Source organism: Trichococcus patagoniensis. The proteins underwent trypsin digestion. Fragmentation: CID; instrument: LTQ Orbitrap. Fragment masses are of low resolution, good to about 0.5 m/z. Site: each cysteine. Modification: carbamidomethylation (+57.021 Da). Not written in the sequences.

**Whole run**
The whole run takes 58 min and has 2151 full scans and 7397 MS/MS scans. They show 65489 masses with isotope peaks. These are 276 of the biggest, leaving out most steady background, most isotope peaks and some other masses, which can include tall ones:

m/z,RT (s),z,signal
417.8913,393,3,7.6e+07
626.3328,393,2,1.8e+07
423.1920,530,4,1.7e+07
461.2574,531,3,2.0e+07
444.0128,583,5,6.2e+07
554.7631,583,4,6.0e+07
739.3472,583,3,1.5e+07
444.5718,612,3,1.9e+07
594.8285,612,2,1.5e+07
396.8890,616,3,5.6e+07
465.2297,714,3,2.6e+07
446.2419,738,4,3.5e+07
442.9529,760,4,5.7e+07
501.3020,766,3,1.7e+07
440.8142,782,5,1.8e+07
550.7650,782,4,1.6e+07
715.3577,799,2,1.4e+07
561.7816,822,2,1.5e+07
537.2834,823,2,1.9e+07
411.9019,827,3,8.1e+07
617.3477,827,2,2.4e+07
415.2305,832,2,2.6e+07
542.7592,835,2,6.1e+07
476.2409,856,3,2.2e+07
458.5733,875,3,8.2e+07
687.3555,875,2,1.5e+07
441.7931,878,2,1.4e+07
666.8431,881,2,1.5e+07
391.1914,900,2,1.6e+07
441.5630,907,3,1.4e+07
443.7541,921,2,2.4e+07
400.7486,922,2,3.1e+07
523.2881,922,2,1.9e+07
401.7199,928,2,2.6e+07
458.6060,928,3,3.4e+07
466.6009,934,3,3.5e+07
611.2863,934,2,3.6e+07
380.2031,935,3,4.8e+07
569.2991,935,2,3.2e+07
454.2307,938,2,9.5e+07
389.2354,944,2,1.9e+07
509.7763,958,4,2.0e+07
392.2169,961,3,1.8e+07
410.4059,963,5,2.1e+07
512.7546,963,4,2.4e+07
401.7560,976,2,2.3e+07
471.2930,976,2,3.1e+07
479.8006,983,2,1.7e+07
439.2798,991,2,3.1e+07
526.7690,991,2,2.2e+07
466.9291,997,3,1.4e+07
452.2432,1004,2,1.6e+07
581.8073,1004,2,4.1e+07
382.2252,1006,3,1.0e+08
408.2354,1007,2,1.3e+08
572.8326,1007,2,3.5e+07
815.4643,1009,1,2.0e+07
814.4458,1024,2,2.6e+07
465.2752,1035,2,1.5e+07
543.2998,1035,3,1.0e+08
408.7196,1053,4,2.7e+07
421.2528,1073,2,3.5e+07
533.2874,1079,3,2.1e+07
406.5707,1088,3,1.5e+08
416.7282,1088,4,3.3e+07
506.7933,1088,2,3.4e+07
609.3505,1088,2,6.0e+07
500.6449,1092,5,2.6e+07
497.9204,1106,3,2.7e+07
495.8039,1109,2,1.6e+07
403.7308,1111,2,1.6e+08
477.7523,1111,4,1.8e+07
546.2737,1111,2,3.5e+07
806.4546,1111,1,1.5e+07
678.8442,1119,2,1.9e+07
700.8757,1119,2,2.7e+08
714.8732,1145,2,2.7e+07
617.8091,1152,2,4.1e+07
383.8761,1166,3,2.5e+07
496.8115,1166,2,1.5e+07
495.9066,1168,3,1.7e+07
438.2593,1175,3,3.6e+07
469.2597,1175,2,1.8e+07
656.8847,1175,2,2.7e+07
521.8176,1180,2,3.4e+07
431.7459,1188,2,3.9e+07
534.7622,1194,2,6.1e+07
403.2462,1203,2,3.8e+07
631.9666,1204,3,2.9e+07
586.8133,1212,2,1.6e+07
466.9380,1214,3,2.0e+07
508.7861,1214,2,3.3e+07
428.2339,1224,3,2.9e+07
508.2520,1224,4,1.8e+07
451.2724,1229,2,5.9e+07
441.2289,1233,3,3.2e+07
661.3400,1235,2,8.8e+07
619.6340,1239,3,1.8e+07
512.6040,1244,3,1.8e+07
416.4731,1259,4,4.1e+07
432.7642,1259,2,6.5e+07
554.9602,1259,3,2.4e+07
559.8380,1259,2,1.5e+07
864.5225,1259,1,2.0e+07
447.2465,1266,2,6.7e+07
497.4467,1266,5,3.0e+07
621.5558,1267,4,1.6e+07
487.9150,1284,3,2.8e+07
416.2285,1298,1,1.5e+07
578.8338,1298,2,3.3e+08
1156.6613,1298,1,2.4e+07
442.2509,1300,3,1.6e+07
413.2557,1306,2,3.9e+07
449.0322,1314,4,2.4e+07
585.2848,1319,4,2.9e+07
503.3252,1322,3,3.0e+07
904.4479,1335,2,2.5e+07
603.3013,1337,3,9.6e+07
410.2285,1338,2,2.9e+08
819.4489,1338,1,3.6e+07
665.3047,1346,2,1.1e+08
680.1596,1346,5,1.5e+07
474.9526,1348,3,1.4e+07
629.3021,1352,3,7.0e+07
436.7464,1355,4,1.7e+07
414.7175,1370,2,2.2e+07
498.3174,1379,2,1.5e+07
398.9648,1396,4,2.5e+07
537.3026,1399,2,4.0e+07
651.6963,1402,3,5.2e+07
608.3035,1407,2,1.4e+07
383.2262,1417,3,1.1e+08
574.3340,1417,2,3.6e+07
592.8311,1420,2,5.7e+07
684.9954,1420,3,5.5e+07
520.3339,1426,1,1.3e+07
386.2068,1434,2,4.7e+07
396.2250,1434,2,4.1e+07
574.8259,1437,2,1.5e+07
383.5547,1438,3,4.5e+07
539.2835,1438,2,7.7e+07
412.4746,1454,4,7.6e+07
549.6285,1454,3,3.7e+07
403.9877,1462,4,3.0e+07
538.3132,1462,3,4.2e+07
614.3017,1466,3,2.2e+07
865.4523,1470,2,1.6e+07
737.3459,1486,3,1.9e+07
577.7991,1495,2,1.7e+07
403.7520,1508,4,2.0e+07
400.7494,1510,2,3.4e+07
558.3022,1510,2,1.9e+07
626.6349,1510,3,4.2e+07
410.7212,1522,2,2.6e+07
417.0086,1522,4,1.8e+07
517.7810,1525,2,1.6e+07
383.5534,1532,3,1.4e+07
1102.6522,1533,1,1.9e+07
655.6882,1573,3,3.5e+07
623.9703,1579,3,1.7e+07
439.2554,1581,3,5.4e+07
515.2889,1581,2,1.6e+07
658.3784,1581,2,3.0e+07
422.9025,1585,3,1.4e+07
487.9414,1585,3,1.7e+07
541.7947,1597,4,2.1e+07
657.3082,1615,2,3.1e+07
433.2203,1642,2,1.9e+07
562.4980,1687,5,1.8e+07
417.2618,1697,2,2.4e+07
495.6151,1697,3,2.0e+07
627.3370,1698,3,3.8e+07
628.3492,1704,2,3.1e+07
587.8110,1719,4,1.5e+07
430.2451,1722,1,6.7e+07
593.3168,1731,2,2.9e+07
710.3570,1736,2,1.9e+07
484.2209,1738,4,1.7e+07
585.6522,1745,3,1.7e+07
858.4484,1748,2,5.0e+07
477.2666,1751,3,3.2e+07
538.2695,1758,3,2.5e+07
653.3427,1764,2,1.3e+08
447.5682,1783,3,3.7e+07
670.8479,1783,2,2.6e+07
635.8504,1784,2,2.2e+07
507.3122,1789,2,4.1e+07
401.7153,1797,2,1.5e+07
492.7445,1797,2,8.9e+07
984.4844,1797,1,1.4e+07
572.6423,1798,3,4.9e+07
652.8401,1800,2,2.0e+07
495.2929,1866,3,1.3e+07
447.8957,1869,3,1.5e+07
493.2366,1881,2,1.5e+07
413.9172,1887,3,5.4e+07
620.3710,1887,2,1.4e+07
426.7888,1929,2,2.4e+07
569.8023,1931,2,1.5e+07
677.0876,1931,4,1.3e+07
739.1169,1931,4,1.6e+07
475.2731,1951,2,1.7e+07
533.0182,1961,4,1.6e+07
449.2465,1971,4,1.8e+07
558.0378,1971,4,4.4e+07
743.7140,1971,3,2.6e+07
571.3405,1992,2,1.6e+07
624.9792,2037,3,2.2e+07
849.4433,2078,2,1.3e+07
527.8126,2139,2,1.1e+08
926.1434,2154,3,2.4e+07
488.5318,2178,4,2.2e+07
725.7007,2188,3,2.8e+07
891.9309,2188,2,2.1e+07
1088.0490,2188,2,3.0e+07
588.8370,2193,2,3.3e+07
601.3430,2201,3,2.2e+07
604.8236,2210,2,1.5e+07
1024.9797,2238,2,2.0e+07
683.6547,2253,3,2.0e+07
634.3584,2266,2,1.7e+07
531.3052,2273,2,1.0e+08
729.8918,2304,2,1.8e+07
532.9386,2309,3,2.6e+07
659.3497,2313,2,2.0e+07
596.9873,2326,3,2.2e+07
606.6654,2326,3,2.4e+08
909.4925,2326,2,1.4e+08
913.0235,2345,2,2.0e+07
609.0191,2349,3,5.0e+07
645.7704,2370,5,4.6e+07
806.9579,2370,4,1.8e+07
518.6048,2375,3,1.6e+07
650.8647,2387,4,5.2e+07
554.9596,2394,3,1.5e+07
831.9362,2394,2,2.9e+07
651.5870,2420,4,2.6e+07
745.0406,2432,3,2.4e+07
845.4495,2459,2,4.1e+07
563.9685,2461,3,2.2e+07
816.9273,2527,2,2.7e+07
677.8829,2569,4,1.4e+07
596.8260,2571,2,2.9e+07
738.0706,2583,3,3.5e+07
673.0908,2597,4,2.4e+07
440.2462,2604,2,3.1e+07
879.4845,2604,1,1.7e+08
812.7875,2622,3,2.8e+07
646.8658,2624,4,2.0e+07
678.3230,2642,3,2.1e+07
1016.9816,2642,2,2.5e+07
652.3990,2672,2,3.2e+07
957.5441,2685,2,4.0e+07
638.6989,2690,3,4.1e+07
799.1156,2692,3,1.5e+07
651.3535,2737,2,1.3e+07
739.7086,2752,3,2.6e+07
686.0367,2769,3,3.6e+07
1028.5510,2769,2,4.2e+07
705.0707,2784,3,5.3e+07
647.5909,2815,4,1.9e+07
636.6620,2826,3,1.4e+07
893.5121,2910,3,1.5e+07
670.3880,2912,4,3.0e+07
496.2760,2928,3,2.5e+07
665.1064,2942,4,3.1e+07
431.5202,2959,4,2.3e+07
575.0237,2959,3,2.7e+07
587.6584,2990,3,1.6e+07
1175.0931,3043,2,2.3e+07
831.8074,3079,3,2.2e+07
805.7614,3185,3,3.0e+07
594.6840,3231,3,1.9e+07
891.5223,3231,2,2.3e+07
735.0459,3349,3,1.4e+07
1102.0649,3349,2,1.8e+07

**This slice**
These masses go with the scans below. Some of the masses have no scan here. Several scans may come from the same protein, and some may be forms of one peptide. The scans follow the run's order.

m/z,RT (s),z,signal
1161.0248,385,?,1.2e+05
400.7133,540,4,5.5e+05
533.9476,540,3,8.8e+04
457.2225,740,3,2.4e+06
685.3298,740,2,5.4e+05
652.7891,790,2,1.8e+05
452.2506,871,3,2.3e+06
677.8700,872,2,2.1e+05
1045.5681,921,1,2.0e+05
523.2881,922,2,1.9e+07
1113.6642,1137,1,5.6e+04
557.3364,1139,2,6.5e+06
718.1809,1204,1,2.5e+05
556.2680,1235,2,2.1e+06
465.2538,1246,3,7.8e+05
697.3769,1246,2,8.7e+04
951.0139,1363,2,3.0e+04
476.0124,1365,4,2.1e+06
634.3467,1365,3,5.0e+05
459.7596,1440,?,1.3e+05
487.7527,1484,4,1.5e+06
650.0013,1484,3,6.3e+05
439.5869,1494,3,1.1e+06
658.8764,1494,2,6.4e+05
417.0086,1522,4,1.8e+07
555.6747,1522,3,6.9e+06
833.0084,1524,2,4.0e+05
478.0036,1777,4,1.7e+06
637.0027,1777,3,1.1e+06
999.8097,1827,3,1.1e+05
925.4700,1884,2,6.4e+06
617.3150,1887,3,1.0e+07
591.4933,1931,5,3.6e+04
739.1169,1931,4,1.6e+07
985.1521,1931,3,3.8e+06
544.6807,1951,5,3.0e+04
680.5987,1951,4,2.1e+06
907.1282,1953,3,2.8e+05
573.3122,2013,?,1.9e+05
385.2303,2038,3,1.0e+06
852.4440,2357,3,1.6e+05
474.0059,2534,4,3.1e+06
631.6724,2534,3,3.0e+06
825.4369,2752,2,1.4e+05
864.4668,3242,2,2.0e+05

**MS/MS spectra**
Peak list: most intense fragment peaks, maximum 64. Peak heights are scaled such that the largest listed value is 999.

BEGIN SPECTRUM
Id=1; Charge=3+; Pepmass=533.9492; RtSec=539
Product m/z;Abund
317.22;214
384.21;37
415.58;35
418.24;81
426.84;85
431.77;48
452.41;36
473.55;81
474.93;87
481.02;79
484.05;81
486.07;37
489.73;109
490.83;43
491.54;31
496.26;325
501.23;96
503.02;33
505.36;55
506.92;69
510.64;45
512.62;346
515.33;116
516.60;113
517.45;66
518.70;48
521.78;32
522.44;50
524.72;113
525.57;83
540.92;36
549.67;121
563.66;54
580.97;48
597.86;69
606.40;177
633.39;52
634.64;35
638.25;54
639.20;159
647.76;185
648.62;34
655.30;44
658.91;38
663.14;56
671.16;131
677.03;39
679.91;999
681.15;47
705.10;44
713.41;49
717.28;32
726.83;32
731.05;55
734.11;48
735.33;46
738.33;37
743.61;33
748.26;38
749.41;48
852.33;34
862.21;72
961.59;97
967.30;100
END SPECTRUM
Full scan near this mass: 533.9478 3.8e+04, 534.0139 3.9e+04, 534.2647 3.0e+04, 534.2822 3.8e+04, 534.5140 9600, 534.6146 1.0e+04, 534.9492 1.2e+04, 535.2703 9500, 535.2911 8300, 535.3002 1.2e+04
Fragment annotation:
* 679.91 = y11²⁺
* 496.26 = y12³⁺
* 317.22 = y5²⁺ or b8-H2O³⁺
* 606.40 = y10²⁺
* 639.20 = b5
* 549.67 = y9²⁺
* 967.30 = b8
* 426.84 = b7²⁺
* 418.24 = y3 or b7-NH3²⁺
* 484.05 = b8²⁺ or b4-H2O
* 862.21 = y7
* 713.41 = b12²⁺
* 748.26 = y6
* 738.33 = b6
* 852.33 = b7
Top hit: LKM[Oxidation]IHVNDSKNER (confidence 0.99)
Source protein: Probable endonuclease 4 (nfo, A0A2T5IKC3)

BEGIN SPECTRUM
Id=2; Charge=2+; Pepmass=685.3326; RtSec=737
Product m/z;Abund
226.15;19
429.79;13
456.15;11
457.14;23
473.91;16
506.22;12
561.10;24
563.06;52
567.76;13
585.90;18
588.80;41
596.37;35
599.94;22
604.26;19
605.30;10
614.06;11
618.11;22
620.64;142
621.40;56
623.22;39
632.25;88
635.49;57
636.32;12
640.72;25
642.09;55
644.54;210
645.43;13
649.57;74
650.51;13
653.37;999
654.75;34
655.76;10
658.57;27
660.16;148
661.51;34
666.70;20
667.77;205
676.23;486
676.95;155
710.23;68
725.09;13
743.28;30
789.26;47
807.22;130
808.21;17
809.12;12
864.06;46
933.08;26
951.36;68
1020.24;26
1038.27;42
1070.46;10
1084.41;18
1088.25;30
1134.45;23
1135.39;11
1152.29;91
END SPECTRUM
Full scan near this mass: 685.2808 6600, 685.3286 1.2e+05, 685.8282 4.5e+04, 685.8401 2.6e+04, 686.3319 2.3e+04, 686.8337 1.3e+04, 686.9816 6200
Fragment annotation:
* 676.23 = precursor-H2O²⁺
* 676.95 = precursor-NH3²⁺
* 660.16 = b5
* 620.64 = y11²⁺
* 807.22 = b6
* 1152.29 = b10
* 632.25 = a5
* 710.23 = y7
* 951.36 = b8
* 642.09 = b5-H2O
* 563.06 = y6
* 789.26 = b6-H2O
* 1038.27 = b9
* 1020.24 = b9-H2O
* 561.10 = b4
* 1134.45 = b10-H2O
* 808.21 = b6+i
Top hit: ERM[Oxidation]QVFGSSNKA (confidence 0.99)
Source protein: Fructose-bisphosphate aldolase (C8U37_11733, A0A2T5IF45)

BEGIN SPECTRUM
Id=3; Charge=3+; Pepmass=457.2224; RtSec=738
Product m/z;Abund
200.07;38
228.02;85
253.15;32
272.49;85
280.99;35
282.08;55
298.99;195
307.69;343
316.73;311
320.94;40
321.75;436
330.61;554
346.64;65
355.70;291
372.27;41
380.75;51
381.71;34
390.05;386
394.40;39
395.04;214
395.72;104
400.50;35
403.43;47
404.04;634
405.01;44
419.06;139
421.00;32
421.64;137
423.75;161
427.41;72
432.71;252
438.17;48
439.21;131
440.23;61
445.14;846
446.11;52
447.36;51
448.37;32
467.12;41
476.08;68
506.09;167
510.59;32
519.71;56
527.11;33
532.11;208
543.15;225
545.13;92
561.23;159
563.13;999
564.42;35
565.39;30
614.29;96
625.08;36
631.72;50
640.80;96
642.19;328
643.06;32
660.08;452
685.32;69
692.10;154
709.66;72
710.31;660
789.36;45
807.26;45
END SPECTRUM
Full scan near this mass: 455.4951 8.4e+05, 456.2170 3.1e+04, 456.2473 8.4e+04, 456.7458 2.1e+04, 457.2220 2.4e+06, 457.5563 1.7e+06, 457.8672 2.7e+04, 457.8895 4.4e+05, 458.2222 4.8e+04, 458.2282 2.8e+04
Same neutral mass as scan 2, in a different charge state and at about the same time. Recurring here: scan 2's b4, b5, b6, y6 and y7.
Fragment annotation:
* 563.13 = y6
* 710.31 = y7
* 404.04 = b6²⁺
* 330.61 = b5²⁺
* 660.08 = b5
* 642.19 = b5-H2O
* 355.70 = y7²⁺
* 432.71 = b7²⁺
* 543.15 = b4-H2O or y10²⁺
* 395.04 = b6-H2O²⁺
* 506.09 = y5
* 423.75 = b7-H2O²⁺
* 561.23 = b4
* 419.06 = y4
* 640.80 = b11²⁺
* 545.13 = y6-H2O
* 476.08 = b8²⁺
* 519.71 = b9²⁺
* 282.08 = y6²⁺
* 807.26 = b6
Top hit: ERM[Oxidation]QVFGSSNKA (confidence 0.99)
Source protein: Fructose-bisphosphate aldolase (C8U37_11733, A0A2T5IF45)

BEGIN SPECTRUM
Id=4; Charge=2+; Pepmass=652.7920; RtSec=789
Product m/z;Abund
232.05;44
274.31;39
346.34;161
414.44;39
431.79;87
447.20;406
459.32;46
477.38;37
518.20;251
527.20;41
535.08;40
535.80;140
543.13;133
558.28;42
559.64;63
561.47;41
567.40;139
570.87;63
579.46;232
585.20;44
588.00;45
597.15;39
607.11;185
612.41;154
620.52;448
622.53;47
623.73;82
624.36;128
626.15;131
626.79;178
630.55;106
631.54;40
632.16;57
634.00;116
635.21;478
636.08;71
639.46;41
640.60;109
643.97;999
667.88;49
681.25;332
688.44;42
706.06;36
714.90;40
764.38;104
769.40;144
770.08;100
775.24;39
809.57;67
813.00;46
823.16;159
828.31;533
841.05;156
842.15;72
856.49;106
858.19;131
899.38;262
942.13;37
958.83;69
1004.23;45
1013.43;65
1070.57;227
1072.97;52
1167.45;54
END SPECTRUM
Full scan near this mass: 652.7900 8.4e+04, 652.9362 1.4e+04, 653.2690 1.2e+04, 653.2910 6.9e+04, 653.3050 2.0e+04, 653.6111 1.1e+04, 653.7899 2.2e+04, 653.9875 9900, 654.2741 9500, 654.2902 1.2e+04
Fragment annotation:
* 643.97 = precursor-H2O²⁺
* 828.31 = y7
* 447.20 = y4
* 681.25 = y6
* 899.38 = y8
* 518.20 = y5
* 579.46 = y11²⁺
* 1070.57 = y10
* 607.11 = b6-NH3
* 346.34 = y3
* 769.40 = b7-H2O
* 535.80 = y10²⁺
* 858.19 = b8
* 624.36 = b6
* 1013.43 = y9
* 459.32 = b5-H2O
* 232.05 = y2
* 477.38 = b5
Top hit: FSGNAM[Oxidation]YATNGR (confidence 0.99)
Source protein: lipoate--protein ligase (C8U37_10170, A0A2T5IQX7)

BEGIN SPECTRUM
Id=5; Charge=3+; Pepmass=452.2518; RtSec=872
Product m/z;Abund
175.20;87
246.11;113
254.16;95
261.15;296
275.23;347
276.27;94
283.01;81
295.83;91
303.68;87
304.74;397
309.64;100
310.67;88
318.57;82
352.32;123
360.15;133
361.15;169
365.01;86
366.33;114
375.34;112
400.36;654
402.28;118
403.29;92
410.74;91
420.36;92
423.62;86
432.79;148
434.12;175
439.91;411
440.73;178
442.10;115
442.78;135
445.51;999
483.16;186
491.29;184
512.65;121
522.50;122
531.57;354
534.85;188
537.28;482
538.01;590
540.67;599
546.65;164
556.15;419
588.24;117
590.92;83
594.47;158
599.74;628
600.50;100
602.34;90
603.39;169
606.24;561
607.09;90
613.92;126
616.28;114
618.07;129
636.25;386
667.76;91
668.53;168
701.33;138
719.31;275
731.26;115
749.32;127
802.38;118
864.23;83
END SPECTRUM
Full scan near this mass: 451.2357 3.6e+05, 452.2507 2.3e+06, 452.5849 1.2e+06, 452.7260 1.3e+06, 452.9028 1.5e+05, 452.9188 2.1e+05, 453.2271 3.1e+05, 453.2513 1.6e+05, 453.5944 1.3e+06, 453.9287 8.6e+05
Fragment annotation:
* 400.36 = y10³⁺
* 599.74 = y10²⁺
* 540.67 = b10²⁺
* 606.24 = y5
* 636.25 = b6
* 531.57 = y9²⁺
* 275.23 = y2
* 719.31 = y6
* 483.16 = b9²⁺
* 491.29 = y4
* 432.79 = b8²⁺
* 360.15 = y6²⁺
* 749.32 = b7
* 588.24 = y5-H2O
* 375.34 = b7²⁺
* 410.74 = y7²⁺
* 607.09 = y5+i
* 318.57 = b6²⁺
Top hit: GVHQITLDTDKK (confidence 0.99)
Source protein: 6-phosphogluconolactonase (C8U37_105129, A0A2T5IN36)

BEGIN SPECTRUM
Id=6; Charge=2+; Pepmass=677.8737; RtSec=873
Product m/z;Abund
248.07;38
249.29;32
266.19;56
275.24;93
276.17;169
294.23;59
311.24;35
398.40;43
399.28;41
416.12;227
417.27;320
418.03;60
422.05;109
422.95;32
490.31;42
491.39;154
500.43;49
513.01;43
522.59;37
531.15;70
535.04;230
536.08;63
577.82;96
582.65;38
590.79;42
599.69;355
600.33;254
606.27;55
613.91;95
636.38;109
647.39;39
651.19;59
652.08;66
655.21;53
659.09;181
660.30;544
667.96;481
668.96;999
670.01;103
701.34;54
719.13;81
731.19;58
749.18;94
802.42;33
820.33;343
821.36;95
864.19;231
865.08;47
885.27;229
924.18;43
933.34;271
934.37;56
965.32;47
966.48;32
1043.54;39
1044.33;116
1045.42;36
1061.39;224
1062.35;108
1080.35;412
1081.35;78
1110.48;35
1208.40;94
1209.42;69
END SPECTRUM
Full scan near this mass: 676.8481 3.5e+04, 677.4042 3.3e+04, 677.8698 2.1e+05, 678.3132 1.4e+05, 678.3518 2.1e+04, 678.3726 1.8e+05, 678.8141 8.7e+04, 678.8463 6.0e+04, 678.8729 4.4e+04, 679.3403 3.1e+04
The same neutral mass as scan 5, at another charge and at about the same time. The peaks in common include scan 5's b6, b7, y2, y4, y5, y6, y9²⁺ and y10²⁺.
Fragment annotation:
* 668.96 = precursor-H2O²⁺
* 1080.35 = b10
* 599.69 = y10²⁺
* 820.33 = y7
* 933.34 = y8
* 864.19 = b8
* 535.04 = b5
* 1061.39 = y9
* 276.17 = b3-H2O
* 491.39 = y4
* 1044.33 = y9-NH3
* 422.05 = b4
* 636.38 = b6
* 821.36 = y7+i
* 1208.40 = b11
* 749.18 = b7
* 275.24 = y2
* 719.13 = y6
* 1081.35 = b10+i
* 531.15 = y9²⁺
* 1209.42 = b11+i
* 536.08 = b5+i
* 731.19 = b7-H2O
* 934.37 = y8+i
* 266.19 = a3
* 606.27 = y5
* 701.34 = y6-H2O
* 965.32 = b9
* 865.08 = b8+i
* 1043.54 = y9-H2O
* 1045.42 = y9-NH3+i
* 422.95 = b4+i
* 966.48 = b9+i
Top hit: GVHQITLDTDKK (confidence 0.99)
Source protein: 6-phosphogluconolactonase (C8U37_105129, A0A2T5IN36)

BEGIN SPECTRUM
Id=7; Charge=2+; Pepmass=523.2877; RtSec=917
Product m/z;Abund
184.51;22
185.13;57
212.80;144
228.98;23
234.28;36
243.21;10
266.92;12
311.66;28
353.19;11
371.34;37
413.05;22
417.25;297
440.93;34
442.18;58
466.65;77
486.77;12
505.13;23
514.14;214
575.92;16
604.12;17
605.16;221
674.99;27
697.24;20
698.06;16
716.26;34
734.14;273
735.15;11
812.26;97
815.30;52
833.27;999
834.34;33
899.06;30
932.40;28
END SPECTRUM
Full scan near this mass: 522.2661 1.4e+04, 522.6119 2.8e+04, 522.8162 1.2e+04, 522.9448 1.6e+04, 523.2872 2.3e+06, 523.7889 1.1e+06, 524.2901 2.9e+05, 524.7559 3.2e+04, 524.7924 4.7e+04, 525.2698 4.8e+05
Fragment annotation:
* 833.27 = y7
* 417.25 = y7²⁺
* 734.14 = y6
* 605.16 = y5
* 514.14 = precursor-H2O²⁺
* 212.80 = b2 or y4-H2O²⁺
* 812.26 = b7
* 466.65 = y8²⁺
* 442.18 = y4
* 185.13 = a2
* 815.30 = y7-H2O
* 440.93 = b4
* 716.26 = y6-H2O
* 834.34 = y7+i
* 932.40 = y8
* 413.05 = a4
* 604.12 = b5
* 735.15 = y6+i
Top hit: LVVEYAHSK (confidence 0.99)
Source protein: Fructose-bisphosphate aldolase (C8U37_11733, A0A2T5IF45)

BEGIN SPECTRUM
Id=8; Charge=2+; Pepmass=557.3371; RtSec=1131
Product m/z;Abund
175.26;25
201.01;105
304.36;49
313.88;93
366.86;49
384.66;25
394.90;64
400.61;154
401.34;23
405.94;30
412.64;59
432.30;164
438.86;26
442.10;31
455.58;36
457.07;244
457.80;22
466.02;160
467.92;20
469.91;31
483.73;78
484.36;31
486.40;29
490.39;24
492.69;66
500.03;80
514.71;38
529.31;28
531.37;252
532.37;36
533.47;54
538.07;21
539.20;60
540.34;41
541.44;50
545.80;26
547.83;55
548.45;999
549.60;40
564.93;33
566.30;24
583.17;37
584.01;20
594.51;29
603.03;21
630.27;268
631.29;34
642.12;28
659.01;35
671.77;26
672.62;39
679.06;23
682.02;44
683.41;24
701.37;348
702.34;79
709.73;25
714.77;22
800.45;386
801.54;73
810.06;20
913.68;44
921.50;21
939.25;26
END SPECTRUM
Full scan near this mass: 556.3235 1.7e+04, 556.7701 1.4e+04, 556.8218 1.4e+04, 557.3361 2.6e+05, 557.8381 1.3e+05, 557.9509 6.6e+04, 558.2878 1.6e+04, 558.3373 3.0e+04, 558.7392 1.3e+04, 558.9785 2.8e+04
Fragment annotation:
* 548.45 = precursor-H2O²⁺
* 800.45 = y7
* 701.37 = y6
* 630.27 = y5
* 531.37 = y4
* 457.07 = y8²⁺
* 432.30 = y3
* 400.61 = y7²⁺
* 201.01 = b2
* 313.88 = b3
* 702.34 = y6+i
* 801.54 = y7+i
* 913.68 = y8
* 583.17 = b6
* 532.37 = y4+i
* 631.29 = y5+i
* 175.26 = y1
* 683.41 = y6-H2O
* 921.50 = b9-H2O
Top hit: EAIVAVVKER (confidence 0.99)
Source protein: Fructose-bisphosphate aldolase (C8U37_11733, A0A2T5IF45)

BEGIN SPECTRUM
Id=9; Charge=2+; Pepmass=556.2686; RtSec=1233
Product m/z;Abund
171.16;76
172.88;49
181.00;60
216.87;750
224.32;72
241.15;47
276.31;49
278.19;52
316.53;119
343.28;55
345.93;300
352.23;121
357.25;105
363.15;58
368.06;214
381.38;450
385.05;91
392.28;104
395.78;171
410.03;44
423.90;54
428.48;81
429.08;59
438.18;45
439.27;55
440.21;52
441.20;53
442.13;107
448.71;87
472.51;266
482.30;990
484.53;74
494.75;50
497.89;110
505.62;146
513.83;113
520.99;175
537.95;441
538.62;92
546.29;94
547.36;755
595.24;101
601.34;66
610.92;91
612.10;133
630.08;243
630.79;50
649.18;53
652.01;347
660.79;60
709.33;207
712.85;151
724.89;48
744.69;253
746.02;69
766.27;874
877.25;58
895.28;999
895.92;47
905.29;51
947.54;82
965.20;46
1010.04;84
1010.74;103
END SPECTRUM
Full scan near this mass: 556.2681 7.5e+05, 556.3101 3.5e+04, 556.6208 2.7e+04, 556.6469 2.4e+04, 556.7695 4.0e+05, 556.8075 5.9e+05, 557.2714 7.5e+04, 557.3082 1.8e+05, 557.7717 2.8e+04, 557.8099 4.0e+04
Fragment annotation:
* 895.28 = y9
* 482.30 = y4
* 766.27 = y8
* 547.36 = precursor-H2O²⁺
* 216.87 = b2
* 381.38 = y3
* 652.01 = y6
* 345.93 = b3
* 630.08 = b7
* 709.33 = y7
* 505.62 = y10²⁺
* 612.10 = b7-H2O
* 442.13 = b5-H2O
* 595.24 = y5
* 385.05 = b4-H2O
* 363.15 = y3-H2O
* 877.25 = y9-H2O
* 965.20 = b10
Top hit: TDEGGGITSFK (confidence 0.99)
Source protein: 6-phosphogluconolactonase (C8U37_105129, A0A2T5IN36)

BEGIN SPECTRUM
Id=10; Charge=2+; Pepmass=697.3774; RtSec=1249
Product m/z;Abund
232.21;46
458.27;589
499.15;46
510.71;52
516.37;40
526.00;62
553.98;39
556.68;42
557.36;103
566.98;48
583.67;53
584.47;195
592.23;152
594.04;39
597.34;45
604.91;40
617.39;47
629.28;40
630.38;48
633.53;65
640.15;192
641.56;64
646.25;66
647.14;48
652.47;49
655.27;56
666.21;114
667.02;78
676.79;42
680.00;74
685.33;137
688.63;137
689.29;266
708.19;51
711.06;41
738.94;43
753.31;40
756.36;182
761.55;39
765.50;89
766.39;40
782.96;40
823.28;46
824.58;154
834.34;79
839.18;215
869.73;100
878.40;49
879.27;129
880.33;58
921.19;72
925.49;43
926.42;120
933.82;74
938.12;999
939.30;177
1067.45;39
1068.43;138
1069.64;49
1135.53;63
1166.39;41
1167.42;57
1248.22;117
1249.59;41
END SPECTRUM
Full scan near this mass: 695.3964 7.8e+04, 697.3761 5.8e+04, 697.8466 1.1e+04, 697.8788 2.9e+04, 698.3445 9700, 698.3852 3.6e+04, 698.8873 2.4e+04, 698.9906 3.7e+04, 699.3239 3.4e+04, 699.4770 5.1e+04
Fragment annotation:
* 938.12 = y8
* 689.29 = precursor-NH3²⁺
* 939.30 = y8+i
* 688.63 = precursor-H2O²⁺
* 765.50 = b7
* 878.40 = b8
* 629.28 = y5
* 516.37 = y4
* 1067.45 = y9
Top hit: LNVEDGHIQQLK (confidence 0.99)
Source protein: lipoate--protein ligase (C8U37_10170, A0A2T5IQX7)

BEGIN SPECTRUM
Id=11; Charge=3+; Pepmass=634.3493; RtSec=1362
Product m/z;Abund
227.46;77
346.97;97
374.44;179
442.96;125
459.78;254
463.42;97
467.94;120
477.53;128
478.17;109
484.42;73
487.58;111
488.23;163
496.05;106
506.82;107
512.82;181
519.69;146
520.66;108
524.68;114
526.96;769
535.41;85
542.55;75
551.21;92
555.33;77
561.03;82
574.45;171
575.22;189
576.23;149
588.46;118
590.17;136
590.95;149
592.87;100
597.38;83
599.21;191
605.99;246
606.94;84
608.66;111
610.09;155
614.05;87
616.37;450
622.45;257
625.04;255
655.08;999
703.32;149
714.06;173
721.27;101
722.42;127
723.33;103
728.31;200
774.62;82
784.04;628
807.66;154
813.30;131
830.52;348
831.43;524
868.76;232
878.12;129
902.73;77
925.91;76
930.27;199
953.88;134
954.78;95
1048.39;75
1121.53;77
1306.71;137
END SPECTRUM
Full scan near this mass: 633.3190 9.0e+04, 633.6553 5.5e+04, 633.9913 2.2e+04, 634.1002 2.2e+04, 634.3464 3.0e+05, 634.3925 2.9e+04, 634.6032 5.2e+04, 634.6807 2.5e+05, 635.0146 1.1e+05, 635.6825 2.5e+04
Fragment annotation:
* 655.08 = y14²⁺
* 526.96 = b10-H2O²⁺
* 784.04 = b16-H2O²⁺
* 831.43 = y9
* 830.52 = y17²⁺
* 930.27 = y10
* 575.22 = b5-H2O
* 374.44 = b7²⁺
* 590.95 = b12-H2O²⁺
* 703.32 = y7
* 878.12 = b18²⁺ or y18-H2O²⁺
* 774.62 = y8
* 555.33 = b11-H2O²⁺
Top hit: QITLHPGSHVGAGSEIGIK (confidence 0.98)
Source protein: Probable endonuclease 4 (nfo, A0A2T5IKC3)

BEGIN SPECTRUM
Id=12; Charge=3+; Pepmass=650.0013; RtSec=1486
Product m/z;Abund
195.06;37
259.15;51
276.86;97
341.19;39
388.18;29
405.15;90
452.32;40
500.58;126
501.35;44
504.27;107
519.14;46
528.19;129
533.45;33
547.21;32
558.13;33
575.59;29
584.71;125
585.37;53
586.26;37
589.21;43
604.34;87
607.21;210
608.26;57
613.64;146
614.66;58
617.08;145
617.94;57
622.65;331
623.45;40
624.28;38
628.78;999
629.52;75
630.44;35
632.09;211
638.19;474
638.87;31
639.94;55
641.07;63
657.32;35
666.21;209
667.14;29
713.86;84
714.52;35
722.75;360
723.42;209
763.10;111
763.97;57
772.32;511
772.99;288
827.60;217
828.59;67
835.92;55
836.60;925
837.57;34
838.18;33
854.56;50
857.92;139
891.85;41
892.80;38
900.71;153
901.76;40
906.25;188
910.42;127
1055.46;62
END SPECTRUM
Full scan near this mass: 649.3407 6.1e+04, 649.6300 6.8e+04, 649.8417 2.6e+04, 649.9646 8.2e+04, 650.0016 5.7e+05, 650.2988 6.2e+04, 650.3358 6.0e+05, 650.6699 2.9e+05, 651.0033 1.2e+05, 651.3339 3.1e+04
Fragment annotation:
* 836.60 = y14²⁺
* 772.32 = y13²⁺
* 722.75 = y12²⁺
* 827.60 = y14-H2O²⁺
* 666.21 = y11²⁺
* 617.08 = b5
* 857.92 = b14²⁺
* 528.19 = y9²⁺
* 584.71 = y10²⁺
* 504.27 = b4
* 276.86 = b2
* 405.15 = b3
* 713.86 = y12-H2O²⁺
* 1055.46 = y9
* 617.94 = b5+i
Top hit: M[Oxidation]EQVLYLGSYTKRESK (confidence 0.99)
Source protein: 6-phosphogluconolactonase (C8U37_105129, A0A2T5IN36)

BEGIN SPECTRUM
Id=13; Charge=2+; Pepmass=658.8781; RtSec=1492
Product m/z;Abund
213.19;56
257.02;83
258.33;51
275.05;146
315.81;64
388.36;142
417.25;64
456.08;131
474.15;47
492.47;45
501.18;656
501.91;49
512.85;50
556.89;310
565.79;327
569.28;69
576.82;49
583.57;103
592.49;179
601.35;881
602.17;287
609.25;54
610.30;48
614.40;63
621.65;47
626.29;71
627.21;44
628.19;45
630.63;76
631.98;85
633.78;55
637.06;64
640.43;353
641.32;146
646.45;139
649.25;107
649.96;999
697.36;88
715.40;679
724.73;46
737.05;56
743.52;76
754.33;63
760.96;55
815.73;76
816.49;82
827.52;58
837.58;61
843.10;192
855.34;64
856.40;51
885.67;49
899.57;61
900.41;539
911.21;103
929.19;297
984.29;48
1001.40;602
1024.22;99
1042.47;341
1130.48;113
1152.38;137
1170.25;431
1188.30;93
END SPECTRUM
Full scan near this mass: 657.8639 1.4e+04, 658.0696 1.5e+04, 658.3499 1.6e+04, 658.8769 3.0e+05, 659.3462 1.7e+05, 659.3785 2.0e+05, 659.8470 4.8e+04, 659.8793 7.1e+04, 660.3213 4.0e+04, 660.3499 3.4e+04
Fragment annotation:
* 649.96 = precursor-H2O²⁺
* 601.35 = y11²⁺
* 715.40 = y6
* 501.18 = y4
* 1001.40 = y9
* 900.41 = y8
* 1170.25 = b11
* 1042.47 = b10
* 565.79 = y10²⁺
* 556.89 = y10-H2O²⁺
* 929.19 = b9
* 592.49 = y11-H2O²⁺
* 275.05 = y2
* 388.36 = y3
* 1152.38 = b11-H2O
* 456.08 = b5-H2O
* 1130.48 = y10
* 911.21 = b9-H2O
* 1024.22 = b10-H2O
* 697.36 = y6-H2O or b7-H2O
* 257.02 = y2-H2O
* 816.49 = b8
* 315.81 = b3
* 474.15 = b5
Top hit: DAETGKLTLLQK (confidence 0.99)
Source protein: 6-phosphogluconolactonase (C8U37_105129, A0A2T5IN36)

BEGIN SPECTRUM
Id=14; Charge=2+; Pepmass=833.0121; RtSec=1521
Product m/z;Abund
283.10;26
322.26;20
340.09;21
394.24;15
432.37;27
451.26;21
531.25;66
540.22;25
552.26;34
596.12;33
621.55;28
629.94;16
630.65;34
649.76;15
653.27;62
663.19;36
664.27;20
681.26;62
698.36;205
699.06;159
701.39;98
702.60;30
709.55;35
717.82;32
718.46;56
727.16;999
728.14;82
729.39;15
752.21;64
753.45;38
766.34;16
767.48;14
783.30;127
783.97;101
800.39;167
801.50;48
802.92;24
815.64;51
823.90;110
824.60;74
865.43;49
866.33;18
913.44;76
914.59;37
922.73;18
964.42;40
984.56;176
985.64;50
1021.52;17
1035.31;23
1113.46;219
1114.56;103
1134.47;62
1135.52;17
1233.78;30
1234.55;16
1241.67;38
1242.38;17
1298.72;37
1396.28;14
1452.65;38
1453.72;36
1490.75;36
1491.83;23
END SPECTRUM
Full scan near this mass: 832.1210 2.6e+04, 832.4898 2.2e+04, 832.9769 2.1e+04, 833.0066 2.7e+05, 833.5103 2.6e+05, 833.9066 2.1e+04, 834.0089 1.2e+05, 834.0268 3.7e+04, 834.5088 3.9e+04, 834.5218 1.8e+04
Compared with scan 8, this peptide measures about 551.35 Da heavier. Shared peaks include that scan's y3, y4, y6, y7 and y8. Shifted by that mass: that scan's b2 to 752.21 (b8 here), b3 to 865.43 (b9 here), b6 to 1134.47 (b12 here).
Fragment annotation:
* 727.16 = y14²⁺
* 1113.46 = y10
* 698.36 = y13²⁺
* 984.56 = y9
* 800.39 = y7
* 783.30 = y7-NH3 or y15²⁺
* 823.90 = precursor-H2O²⁺
* 1114.56 = y10+i
* 701.39 = y6
* 913.44 = y8
* 531.25 = y4
* 752.21 = b8
* 653.27 = a7
* 681.26 = b7
* 1134.47 = b12
* 985.64 = y9+i
* 865.43 = b9
* 801.50 = y7+i
* 964.42 = b10
* 1452.65 = y14
* 1241.67 = y11
* 1298.72 = y12
* 914.59 = y8+i
* 1490.75 = b15
* 1453.72 = y14+i
* 663.19 = b7-H2O
* 552.26 = b6
* 1233.78 = b13
* 621.55 = y11²⁺
* 432.37 = y3
* 1491.83 = b15+i
* 1035.31 = b11
* 866.33 = b9+i
* 1135.52 = b12+i
Top hit: VIGPGKEAIVAVVKER (confidence 0.99)
Source protein: Fructose-bisphosphate aldolase (C8U37_11733, A0A2T5IF45)

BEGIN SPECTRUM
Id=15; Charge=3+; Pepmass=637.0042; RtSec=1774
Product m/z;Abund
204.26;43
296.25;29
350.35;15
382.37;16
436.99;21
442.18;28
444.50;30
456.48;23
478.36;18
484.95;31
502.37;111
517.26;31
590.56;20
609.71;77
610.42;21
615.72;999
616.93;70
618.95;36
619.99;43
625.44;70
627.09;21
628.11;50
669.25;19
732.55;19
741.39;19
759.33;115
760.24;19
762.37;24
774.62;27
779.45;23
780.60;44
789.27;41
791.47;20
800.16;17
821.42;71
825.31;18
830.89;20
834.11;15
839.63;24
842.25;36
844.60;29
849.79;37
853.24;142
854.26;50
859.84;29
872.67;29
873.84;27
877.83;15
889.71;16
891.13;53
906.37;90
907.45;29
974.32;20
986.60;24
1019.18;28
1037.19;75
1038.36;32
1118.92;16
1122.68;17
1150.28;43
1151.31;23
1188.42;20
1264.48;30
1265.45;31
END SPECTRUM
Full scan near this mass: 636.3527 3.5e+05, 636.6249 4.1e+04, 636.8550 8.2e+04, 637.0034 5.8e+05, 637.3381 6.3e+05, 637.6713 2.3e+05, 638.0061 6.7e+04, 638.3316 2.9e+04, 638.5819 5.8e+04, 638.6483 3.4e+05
Fragment annotation:
* 853.24 = b15²⁺
* 759.33 = y7
* 502.37 = y9²⁺
* 906.37 = b8
* 204.26 = y2
* 517.26 = y5
* 1264.48 = b11
* 907.45 = b8+i
* 436.99 = y8²⁺
* 610.42 = y11²⁺
* 791.47 = b7
* 760.24 = y7+i
Top hit: SRLVSM[Oxidation]TDMLNKALEGK (confidence 0.99)
Source protein: Fructose-bisphosphate aldolase (C8U37_11733, A0A2T5IF45)

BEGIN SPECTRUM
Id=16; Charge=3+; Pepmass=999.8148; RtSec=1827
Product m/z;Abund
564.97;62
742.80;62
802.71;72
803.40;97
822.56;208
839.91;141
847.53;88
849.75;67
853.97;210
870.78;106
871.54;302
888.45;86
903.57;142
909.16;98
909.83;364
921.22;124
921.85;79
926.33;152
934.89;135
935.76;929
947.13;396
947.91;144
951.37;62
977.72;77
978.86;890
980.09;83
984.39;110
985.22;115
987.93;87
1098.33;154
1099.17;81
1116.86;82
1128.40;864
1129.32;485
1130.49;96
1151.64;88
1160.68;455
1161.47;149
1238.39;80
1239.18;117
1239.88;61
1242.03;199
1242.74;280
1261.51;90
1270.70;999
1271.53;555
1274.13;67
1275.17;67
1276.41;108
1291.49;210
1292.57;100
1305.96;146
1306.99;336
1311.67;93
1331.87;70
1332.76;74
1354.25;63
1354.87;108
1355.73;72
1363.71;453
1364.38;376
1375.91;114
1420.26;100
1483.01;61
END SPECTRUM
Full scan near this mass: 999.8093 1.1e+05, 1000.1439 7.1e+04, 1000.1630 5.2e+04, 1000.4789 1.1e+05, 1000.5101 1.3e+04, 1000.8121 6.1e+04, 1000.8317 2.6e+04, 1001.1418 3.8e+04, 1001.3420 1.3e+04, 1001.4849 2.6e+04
Fragment annotation:
* 1270.70 = y22²⁺
* 935.76 = b17²⁺
* 1128.40 = y10
* 1129.32 = y10+i
* 1160.68 = y20²⁺
* 1363.71 = y24²⁺
* 947.13 = y25³⁺
* 909.83 = y24³⁺
* 1291.49 = y11
* 853.97 = b16²⁺
* 822.56 = y14²⁺
* 1242.03 = y21²⁺
* 1305.96 = y23²⁺
* 1375.91 = b25²⁺
* 984.39 = b18²⁺
* 1276.41 = b23²⁺
* 1420.26 = y25²⁺
* 1292.57 = y11+i
* 803.40 = y7
* 1311.67 = b24²⁺
* 847.53 = y22³⁺
* 1151.64 = y20-H2O²⁺
* 1116.86 = y19²⁺
* 564.97 = y10²⁺
Top hit: SAIDAGYSS[Formyl]VM[Oxidation]IDKSHYPIDENIAQTK (confidence 0.50) or SAIDAGYS[Formyl]SVM[Oxidation]IDKSHYPIDENIAQTK (confidence 0.25) or SAIDAGYSSVM[Oxidation]IDKS[Formyl]HYPIDENIAQTK (confidence 0.10)
Too few site-determining ions to place the modification firmly.
Source protein: Fructose-bisphosphate aldolase (C8U37_11733, A0A2T5IF45)

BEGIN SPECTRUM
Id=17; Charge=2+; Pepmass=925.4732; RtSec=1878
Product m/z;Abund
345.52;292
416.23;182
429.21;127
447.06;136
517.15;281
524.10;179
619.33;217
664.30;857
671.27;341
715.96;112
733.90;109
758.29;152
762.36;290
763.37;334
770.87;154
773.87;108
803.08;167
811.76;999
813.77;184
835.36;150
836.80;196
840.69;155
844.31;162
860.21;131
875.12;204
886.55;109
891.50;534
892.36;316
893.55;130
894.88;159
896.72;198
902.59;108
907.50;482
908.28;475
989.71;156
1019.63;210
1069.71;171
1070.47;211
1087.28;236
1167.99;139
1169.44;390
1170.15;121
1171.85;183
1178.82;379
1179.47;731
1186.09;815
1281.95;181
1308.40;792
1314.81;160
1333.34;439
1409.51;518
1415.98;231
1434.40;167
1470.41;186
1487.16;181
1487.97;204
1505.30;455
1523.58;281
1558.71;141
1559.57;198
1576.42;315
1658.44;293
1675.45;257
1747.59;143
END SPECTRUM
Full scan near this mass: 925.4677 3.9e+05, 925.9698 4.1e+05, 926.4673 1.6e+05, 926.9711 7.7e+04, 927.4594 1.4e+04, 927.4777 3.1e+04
Fragment annotation:
* 811.76 = y14²⁺
* 664.30 = y6
* 1308.40 = y11
* 1179.47 = y10
* 891.50 = y8
* 1409.51 = y12
* 1333.34 = b11
* 671.27 = b6
* 763.37 = y7
* 892.36 = y8+i
* 1576.42 = b14
* 762.36 = y13²⁺
* 1523.58 = y13
* 517.15 = y5
* 1087.28 = b9
* 1019.63 = y9
* 1559.57 = b14-NH3
* 416.23 = y4
* 524.10 = b5-H2O
* 803.08 = a7 or y14-H2O²⁺
* 1434.40 = b12
* 1558.71 = b14-H2O
Top hit: INVNTECQQVFTAAVR (confidence 0.99)
Source protein: Fructose-bisphosphate aldolase (C8U37_11733, A0A2T5IF45)

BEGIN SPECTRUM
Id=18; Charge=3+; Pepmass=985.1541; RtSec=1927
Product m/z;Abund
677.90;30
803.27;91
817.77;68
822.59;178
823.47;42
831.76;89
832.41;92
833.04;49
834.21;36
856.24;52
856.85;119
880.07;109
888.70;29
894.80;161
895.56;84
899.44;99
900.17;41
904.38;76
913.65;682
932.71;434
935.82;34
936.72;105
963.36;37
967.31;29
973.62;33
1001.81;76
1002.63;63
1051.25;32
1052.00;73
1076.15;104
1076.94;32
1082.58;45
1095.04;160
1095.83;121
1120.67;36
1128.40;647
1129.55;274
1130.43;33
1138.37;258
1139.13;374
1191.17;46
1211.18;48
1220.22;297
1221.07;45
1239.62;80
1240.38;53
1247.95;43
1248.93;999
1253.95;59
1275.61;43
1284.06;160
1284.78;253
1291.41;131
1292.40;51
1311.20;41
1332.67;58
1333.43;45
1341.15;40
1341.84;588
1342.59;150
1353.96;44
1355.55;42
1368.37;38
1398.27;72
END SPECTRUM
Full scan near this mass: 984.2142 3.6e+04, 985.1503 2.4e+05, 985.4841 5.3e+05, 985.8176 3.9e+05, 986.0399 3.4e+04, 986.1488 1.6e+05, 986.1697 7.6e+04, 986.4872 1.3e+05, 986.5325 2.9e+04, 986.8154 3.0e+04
Fragment annotation:
* 1248.93 = y22²⁺
* 913.65 = b17²⁺
* 1128.40 = y10
* 1341.84 = y24²⁺
* 932.71 = y25³⁺
* 1220.22 = y21²⁺
* 1129.55 = y10+i
* 1138.37 = y20²⁺
* 822.59 = y14²⁺
* 894.80 = y24³⁺
* 1284.06 = y23²⁺
* 1095.04 = y19²⁺
* 1291.41 = y11
* 880.07 = y15²⁺
* 936.72 = y16²⁺ or b26³⁺
* 1076.15 = b20²⁺
* 803.27 = y7
* 831.76 = b16²⁺
* 1239.62 = y22-H2O²⁺
* 1398.27 = y25²⁺
* 1253.95 = b23²⁺
Top hit: SAIDAGYSSVMIDKSHYPIDENIAQTK (confidence 0.99)
Source protein: Fructose-bisphosphate aldolase (C8U37_11733, A0A2T5IF45)

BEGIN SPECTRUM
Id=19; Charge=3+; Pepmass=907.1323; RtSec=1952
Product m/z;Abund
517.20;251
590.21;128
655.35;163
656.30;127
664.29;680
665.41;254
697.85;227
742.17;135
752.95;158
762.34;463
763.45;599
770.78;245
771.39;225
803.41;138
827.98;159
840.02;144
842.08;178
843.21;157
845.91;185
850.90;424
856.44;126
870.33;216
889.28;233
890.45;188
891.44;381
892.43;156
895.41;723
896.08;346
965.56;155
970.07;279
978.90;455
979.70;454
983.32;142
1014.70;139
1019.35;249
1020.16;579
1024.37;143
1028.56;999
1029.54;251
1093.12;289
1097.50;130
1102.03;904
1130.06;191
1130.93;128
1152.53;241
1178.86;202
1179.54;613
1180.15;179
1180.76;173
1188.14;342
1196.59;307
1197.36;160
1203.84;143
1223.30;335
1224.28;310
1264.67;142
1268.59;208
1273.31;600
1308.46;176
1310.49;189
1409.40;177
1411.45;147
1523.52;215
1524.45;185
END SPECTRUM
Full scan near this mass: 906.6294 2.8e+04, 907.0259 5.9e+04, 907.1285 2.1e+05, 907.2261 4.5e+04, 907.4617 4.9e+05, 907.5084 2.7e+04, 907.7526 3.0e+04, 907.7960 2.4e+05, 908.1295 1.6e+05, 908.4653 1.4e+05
Compared with scan 17, the neutral mass is about 869.44 Da heavier. Recurring here: that scan's y5, y6, y7, y8, y10, y11 and y13²⁺.
Fragment annotation:
* 1028.56 = b18²⁺
* 1102.03 = b19²⁺ or y19²⁺
* 664.29 = y6
* 1179.54 = y10
* 1273.31 = b23²⁺
* 763.45 = y7
* 762.34 = y13²⁺
* 978.90 = b17²⁺
* 850.90 = b15²⁺
* 891.44 = y8
* 1188.14 = b21²⁺
* 1223.30 = b22²⁺
* 1196.59 = b11
* 970.07 = b17-H2O²⁺
* 665.41 = y6+i
* 517.20 = y5
* 770.78 = b14²⁺
* 1152.53 = b20²⁺
* 870.33 = b8
* 1268.59 = y22²⁺
* 1130.06 = y20²⁺
* 1310.49 = b12
* 845.91 = y22³⁺
* 842.08 = b15-H2O²⁺
* 1308.46 = y11
* 655.35 = b6
* 892.43 = y8+i
* 965.56 = b9-H2O
* 1203.84 = y21²⁺
* 742.17 = b7
* 1097.50 = b10
Top hit: AIEFGHSKINVNTECQQVFTAAVR (confidence 0.99)
Source protein: Fructose-bisphosphate aldolase (C8U37_11733, A0A2T5IF45)

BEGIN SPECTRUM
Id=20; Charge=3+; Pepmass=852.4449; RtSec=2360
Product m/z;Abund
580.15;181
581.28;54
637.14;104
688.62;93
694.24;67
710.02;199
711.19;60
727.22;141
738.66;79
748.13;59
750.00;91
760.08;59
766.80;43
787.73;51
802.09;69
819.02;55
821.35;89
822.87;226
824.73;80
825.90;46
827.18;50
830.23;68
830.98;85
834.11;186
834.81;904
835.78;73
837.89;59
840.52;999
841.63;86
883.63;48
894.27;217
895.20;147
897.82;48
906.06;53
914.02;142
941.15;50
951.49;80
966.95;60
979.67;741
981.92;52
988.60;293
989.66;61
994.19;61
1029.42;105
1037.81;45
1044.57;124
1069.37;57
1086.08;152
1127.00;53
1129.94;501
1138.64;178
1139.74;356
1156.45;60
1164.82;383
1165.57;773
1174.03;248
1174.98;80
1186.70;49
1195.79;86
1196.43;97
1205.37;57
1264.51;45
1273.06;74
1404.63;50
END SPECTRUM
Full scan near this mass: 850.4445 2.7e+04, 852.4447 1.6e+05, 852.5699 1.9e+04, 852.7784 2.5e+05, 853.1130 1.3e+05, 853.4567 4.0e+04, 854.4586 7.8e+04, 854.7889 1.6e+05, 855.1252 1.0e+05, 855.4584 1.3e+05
Fragment annotation: no assignments
Top hit: no reliable match

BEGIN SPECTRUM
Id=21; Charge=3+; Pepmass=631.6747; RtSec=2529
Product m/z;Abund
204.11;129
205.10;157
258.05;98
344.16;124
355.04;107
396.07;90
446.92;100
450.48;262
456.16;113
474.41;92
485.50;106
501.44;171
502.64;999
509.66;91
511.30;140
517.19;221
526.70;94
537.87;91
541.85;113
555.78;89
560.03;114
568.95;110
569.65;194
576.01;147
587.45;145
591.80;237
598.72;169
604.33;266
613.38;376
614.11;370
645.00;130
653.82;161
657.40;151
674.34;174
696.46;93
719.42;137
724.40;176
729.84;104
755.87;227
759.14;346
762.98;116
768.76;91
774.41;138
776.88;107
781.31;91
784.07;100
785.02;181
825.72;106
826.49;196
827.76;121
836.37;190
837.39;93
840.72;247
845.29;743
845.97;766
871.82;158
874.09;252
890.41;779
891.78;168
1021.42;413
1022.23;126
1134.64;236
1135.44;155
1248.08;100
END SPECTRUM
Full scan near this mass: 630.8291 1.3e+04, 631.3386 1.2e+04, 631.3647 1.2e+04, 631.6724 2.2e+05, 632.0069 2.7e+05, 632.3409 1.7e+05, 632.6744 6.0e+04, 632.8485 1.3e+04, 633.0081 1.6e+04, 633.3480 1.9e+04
Relative to scan 15, this peptide measures about 15.99 Da lighter. The peaks in common include that scan's y2 and y5. Moved by the same mass, divided by the ion's charge: that scan's b8 to 890.41, b15²⁺ to 845.29.
Fragment annotation:
* 890.41 = b8
* 845.29 = b15²⁺
* 1021.42 = b9
* 874.09 = b16²⁺
* 1134.64 = b10
* 517.19 = y5
* 836.37 = b15-H2O²⁺
* 724.40 = b13²⁺
* 674.34 = b6
* 1135.44 = b10+i
* 511.30 = b9²⁺
* 719.42 = y13²⁺
* 204.11 = y2
* 1022.23 = b9+i
* 560.03 = y10²⁺
* 456.16 = b4
* 825.72 = y15²⁺
* 768.76 = y14²⁺
Top hit: SRLVSMTDMLNKALEGK (confidence 0.98)
Source protein: Fructose-bisphosphate aldolase (C8U37_11733, A0A2T5IF45)

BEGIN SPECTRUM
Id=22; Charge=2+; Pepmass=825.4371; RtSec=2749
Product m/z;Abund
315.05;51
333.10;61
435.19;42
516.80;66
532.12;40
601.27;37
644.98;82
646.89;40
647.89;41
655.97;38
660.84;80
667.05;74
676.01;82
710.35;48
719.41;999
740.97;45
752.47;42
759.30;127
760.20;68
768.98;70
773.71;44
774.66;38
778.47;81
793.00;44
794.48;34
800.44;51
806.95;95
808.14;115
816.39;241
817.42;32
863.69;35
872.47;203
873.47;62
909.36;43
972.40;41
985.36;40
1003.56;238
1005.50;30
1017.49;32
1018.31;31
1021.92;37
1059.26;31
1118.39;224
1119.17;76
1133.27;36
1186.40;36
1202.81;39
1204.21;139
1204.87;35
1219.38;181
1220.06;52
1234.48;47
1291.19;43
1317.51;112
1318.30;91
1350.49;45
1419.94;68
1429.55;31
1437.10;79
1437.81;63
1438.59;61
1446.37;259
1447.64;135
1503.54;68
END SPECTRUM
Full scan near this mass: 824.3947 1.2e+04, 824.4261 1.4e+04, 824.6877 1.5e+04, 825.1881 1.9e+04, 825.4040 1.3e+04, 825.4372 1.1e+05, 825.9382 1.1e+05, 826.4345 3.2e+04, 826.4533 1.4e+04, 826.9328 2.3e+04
Fragment annotation:
* 719.41 = y13²⁺
* 1446.37 = b13
* 816.39 = precursor-H2O²⁺
* 1003.56 = y9
* 1118.39 = y10
* 872.47 = y8
* 1219.38 = y11
* 1204.21 = b11
* 759.30 = y7
* 1317.51 = b12
* 676.01 = y12²⁺
* 644.98 = y6
* 1503.54 = b14
* 873.47 = y8+i
* 333.10 = y3
* 315.05 = y3-H2O
* 1350.49 = y12
* 985.36 = y9-H2O
* 532.12 = b5
* 1133.27 = b10
* 1186.40 = b11-H2O
* 1429.55 = b13-NH3
Top hit: LVSMTDMLNKALEGK (confidence 0.99)
Source protein: Fructose-bisphosphate aldolase (C8U37_11733, A0A2T5IF45)

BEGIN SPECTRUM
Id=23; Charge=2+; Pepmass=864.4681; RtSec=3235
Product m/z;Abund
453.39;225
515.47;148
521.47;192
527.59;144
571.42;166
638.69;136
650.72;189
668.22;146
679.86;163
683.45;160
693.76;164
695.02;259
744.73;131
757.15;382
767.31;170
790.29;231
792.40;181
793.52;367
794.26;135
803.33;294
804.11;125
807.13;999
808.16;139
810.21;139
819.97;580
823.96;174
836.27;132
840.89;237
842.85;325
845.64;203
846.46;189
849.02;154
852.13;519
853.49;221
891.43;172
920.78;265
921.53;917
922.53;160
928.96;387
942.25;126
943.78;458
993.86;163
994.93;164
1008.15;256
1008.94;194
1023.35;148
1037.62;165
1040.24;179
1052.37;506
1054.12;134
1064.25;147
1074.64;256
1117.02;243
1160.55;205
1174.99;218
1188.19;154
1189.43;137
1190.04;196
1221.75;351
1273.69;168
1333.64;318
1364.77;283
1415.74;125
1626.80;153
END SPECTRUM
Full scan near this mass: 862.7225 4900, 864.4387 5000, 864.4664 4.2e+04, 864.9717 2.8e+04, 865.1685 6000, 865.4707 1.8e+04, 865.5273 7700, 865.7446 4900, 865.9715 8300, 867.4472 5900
Fragment annotation: no assignments
Top hit: no peptide assigned

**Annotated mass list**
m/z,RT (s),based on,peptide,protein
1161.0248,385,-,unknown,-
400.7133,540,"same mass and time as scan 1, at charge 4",LKM[Oxidation]IHVNDSKNER,nfo
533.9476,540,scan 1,LKM[Oxidation]IHVNDSKNER,nfo
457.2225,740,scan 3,ERM[Oxidation]QVFGSSNKA,Fructose-bisphosphate aldolase (A0A2T5IF45)
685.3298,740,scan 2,ERM[Oxidation]QVFGSSNKA,Fructose-bisphosphate aldolase (A0A2T5IF45)
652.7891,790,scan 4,FSGNAM[Oxidation]YATNGR,lipoate--protein ligase (A0A2T5IQX7)
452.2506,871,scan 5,GVHQITLDTDKK,6-phosphogluconolactonase (A0A2T5IN36)
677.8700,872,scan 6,GVHQITLDTDKK,6-phosphogluconolactonase (A0A2T5IN36)
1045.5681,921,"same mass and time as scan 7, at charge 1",LVVEYAHSK,Fructose-bisphosphate aldolase (A0A2T5IF45)
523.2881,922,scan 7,LVVEYAHSK,Fructose-bisphosphate aldolase (A0A2T5IF45)
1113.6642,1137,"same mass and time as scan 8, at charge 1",EAIVAVVKER,Fructose-bisphosphate aldolase (A0A2T5IF45)
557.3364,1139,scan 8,EAIVAVVKER,Fructose-bisphosphate aldolase (A0A2T5IF45)
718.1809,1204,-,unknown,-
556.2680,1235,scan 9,TDEGGGITSFK,6-phosphogluconolactonase (A0A2T5IN36)
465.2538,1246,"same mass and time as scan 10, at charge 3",LNVEDGHIQQLK,lipoate--protein ligase (A0A2T5IQX7)
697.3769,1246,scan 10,LNVEDGHIQQLK,lipoate--protein ligase (A0A2T5IQX7)
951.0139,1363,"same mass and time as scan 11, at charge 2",QITLHPGSHVGAGSEIGIK,nfo
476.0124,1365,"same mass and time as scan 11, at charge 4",QITLHPGSHVGAGSEIGIK,nfo
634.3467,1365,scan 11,QITLHPGSHVGAGSEIGIK,nfo
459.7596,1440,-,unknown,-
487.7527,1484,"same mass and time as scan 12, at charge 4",M[Oxidation]EQVLYLGSYTKRESK,6-phosphogluconolactonase (A0A2T5IN36)
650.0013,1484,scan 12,M[Oxidation]EQVLYLGSYTKRESK,6-phosphogluconolactonase (A0A2T5IN36)
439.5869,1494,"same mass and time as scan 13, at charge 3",DAETGKLTLLQK,6-phosphogluconolactonase (A0A2T5IN36)
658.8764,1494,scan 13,DAETGKLTLLQK,6-phosphogluconolactonase (A0A2T5IN36)
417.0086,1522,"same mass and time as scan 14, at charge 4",VIGPGKEAIVAVVKER,Fructose-bisphosphate aldolase (A0A2T5IF45)
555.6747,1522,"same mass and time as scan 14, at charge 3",VIGPGKEAIVAVVKER,Fructose-bisphosphate aldolase (A0A2T5IF45)
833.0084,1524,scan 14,VIGPGKEAIVAVVKER,Fructose-bisphosphate aldolase (A0A2T5IF45)
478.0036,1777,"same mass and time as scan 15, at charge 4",SRLVSM[Oxidation]TDMLNKALEGK,Fructose-bisphosphate aldolase (A0A2T5IF45)
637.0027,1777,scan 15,SRLVSM[Oxidation]TDMLNKALEGK,Fructose-bisphosphate aldolase (A0A2T5IF45)
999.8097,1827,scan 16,SAIDAGYSS[Formyl]VM[Oxidation]IDKSHYPIDENIAQTK (site uncertain),Fructose-bisphosphate aldolase (A0A2T5IF45)
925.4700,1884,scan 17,INVNTECQQVFTAAVR,Fructose-bisphosphate aldolase (A0A2T5IF45)
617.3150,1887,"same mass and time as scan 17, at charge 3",INVNTECQQVFTAAVR,Fructose-bisphosphate aldolase (A0A2T5IF45)
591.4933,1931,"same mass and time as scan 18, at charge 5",SAIDAGYSSVMIDKSHYPIDENIAQTK,Fructose-bisphosphate aldolase (A0A2T5IF45)
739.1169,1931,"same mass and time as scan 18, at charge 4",SAIDAGYSSVMIDKSHYPIDENIAQTK,Fructose-bisphosphate aldolase (A0A2T5IF45)
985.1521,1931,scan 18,SAIDAGYSSVMIDKSHYPIDENIAQTK,Fructose-bisphosphate aldolase (A0A2T5IF45)
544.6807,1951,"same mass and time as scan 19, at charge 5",AIEFGHSKINVNTECQQVFTAAVR,Fructose-bisphosphate aldolase (A0A2T5IF45)
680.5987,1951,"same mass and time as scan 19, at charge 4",AIEFGHSKINVNTECQQVFTAAVR,Fructose-bisphosphate aldolase (A0A2T5IF45)
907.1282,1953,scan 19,AIEFGHSKINVNTECQQVFTAAVR,Fructose-bisphosphate aldolase (A0A2T5IF45)
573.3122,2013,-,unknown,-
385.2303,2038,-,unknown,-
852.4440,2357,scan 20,unknown,-
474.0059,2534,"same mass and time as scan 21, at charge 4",SRLVSMTDMLNKALEGK,Fructose-bisphosphate aldolase (A0A2T5IF45)
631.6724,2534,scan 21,SRLVSMTDMLNKALEGK,Fructose-bisphosphate aldolase (A0A2T5IF45)
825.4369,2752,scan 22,LVSMTDMLNKALEGK,Fructose-bisphosphate aldolase (A0A2T5IF45)
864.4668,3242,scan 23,unknown,-

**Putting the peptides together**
- Scans 1 and 11: 2 peptides of Probable endonuclease 4 (nfo, A0A2T5IKC3). These scans cover residues 97-115 and 201-213 of its 288 residues.
- Scans 2, 3, 7, 8, 14, 15, 16, 17, 18, 19, 21 and 22: 9 peptides of Fructose-bisphosphate aldolase (C8U37_11733, A0A2T5IF45). These scans cover residues 2-18, 96-131, 222-245 and 260-285 of its 285 residues.
- Scans 4 and 10: 2 peptides of lipoate--protein ligase (C8U37_10170, A0A2T5IQX7). These scans cover residues 133-144 and 270-281 of its 335 residues.
- Scans 5, 6, 9, 12 and 13: 4 peptides of 6-phosphogluconolactonase (C8U37_105129, A0A2T5IN36). These scans cover residues 1-28, 60-70 and 320-331 of its 343 residues.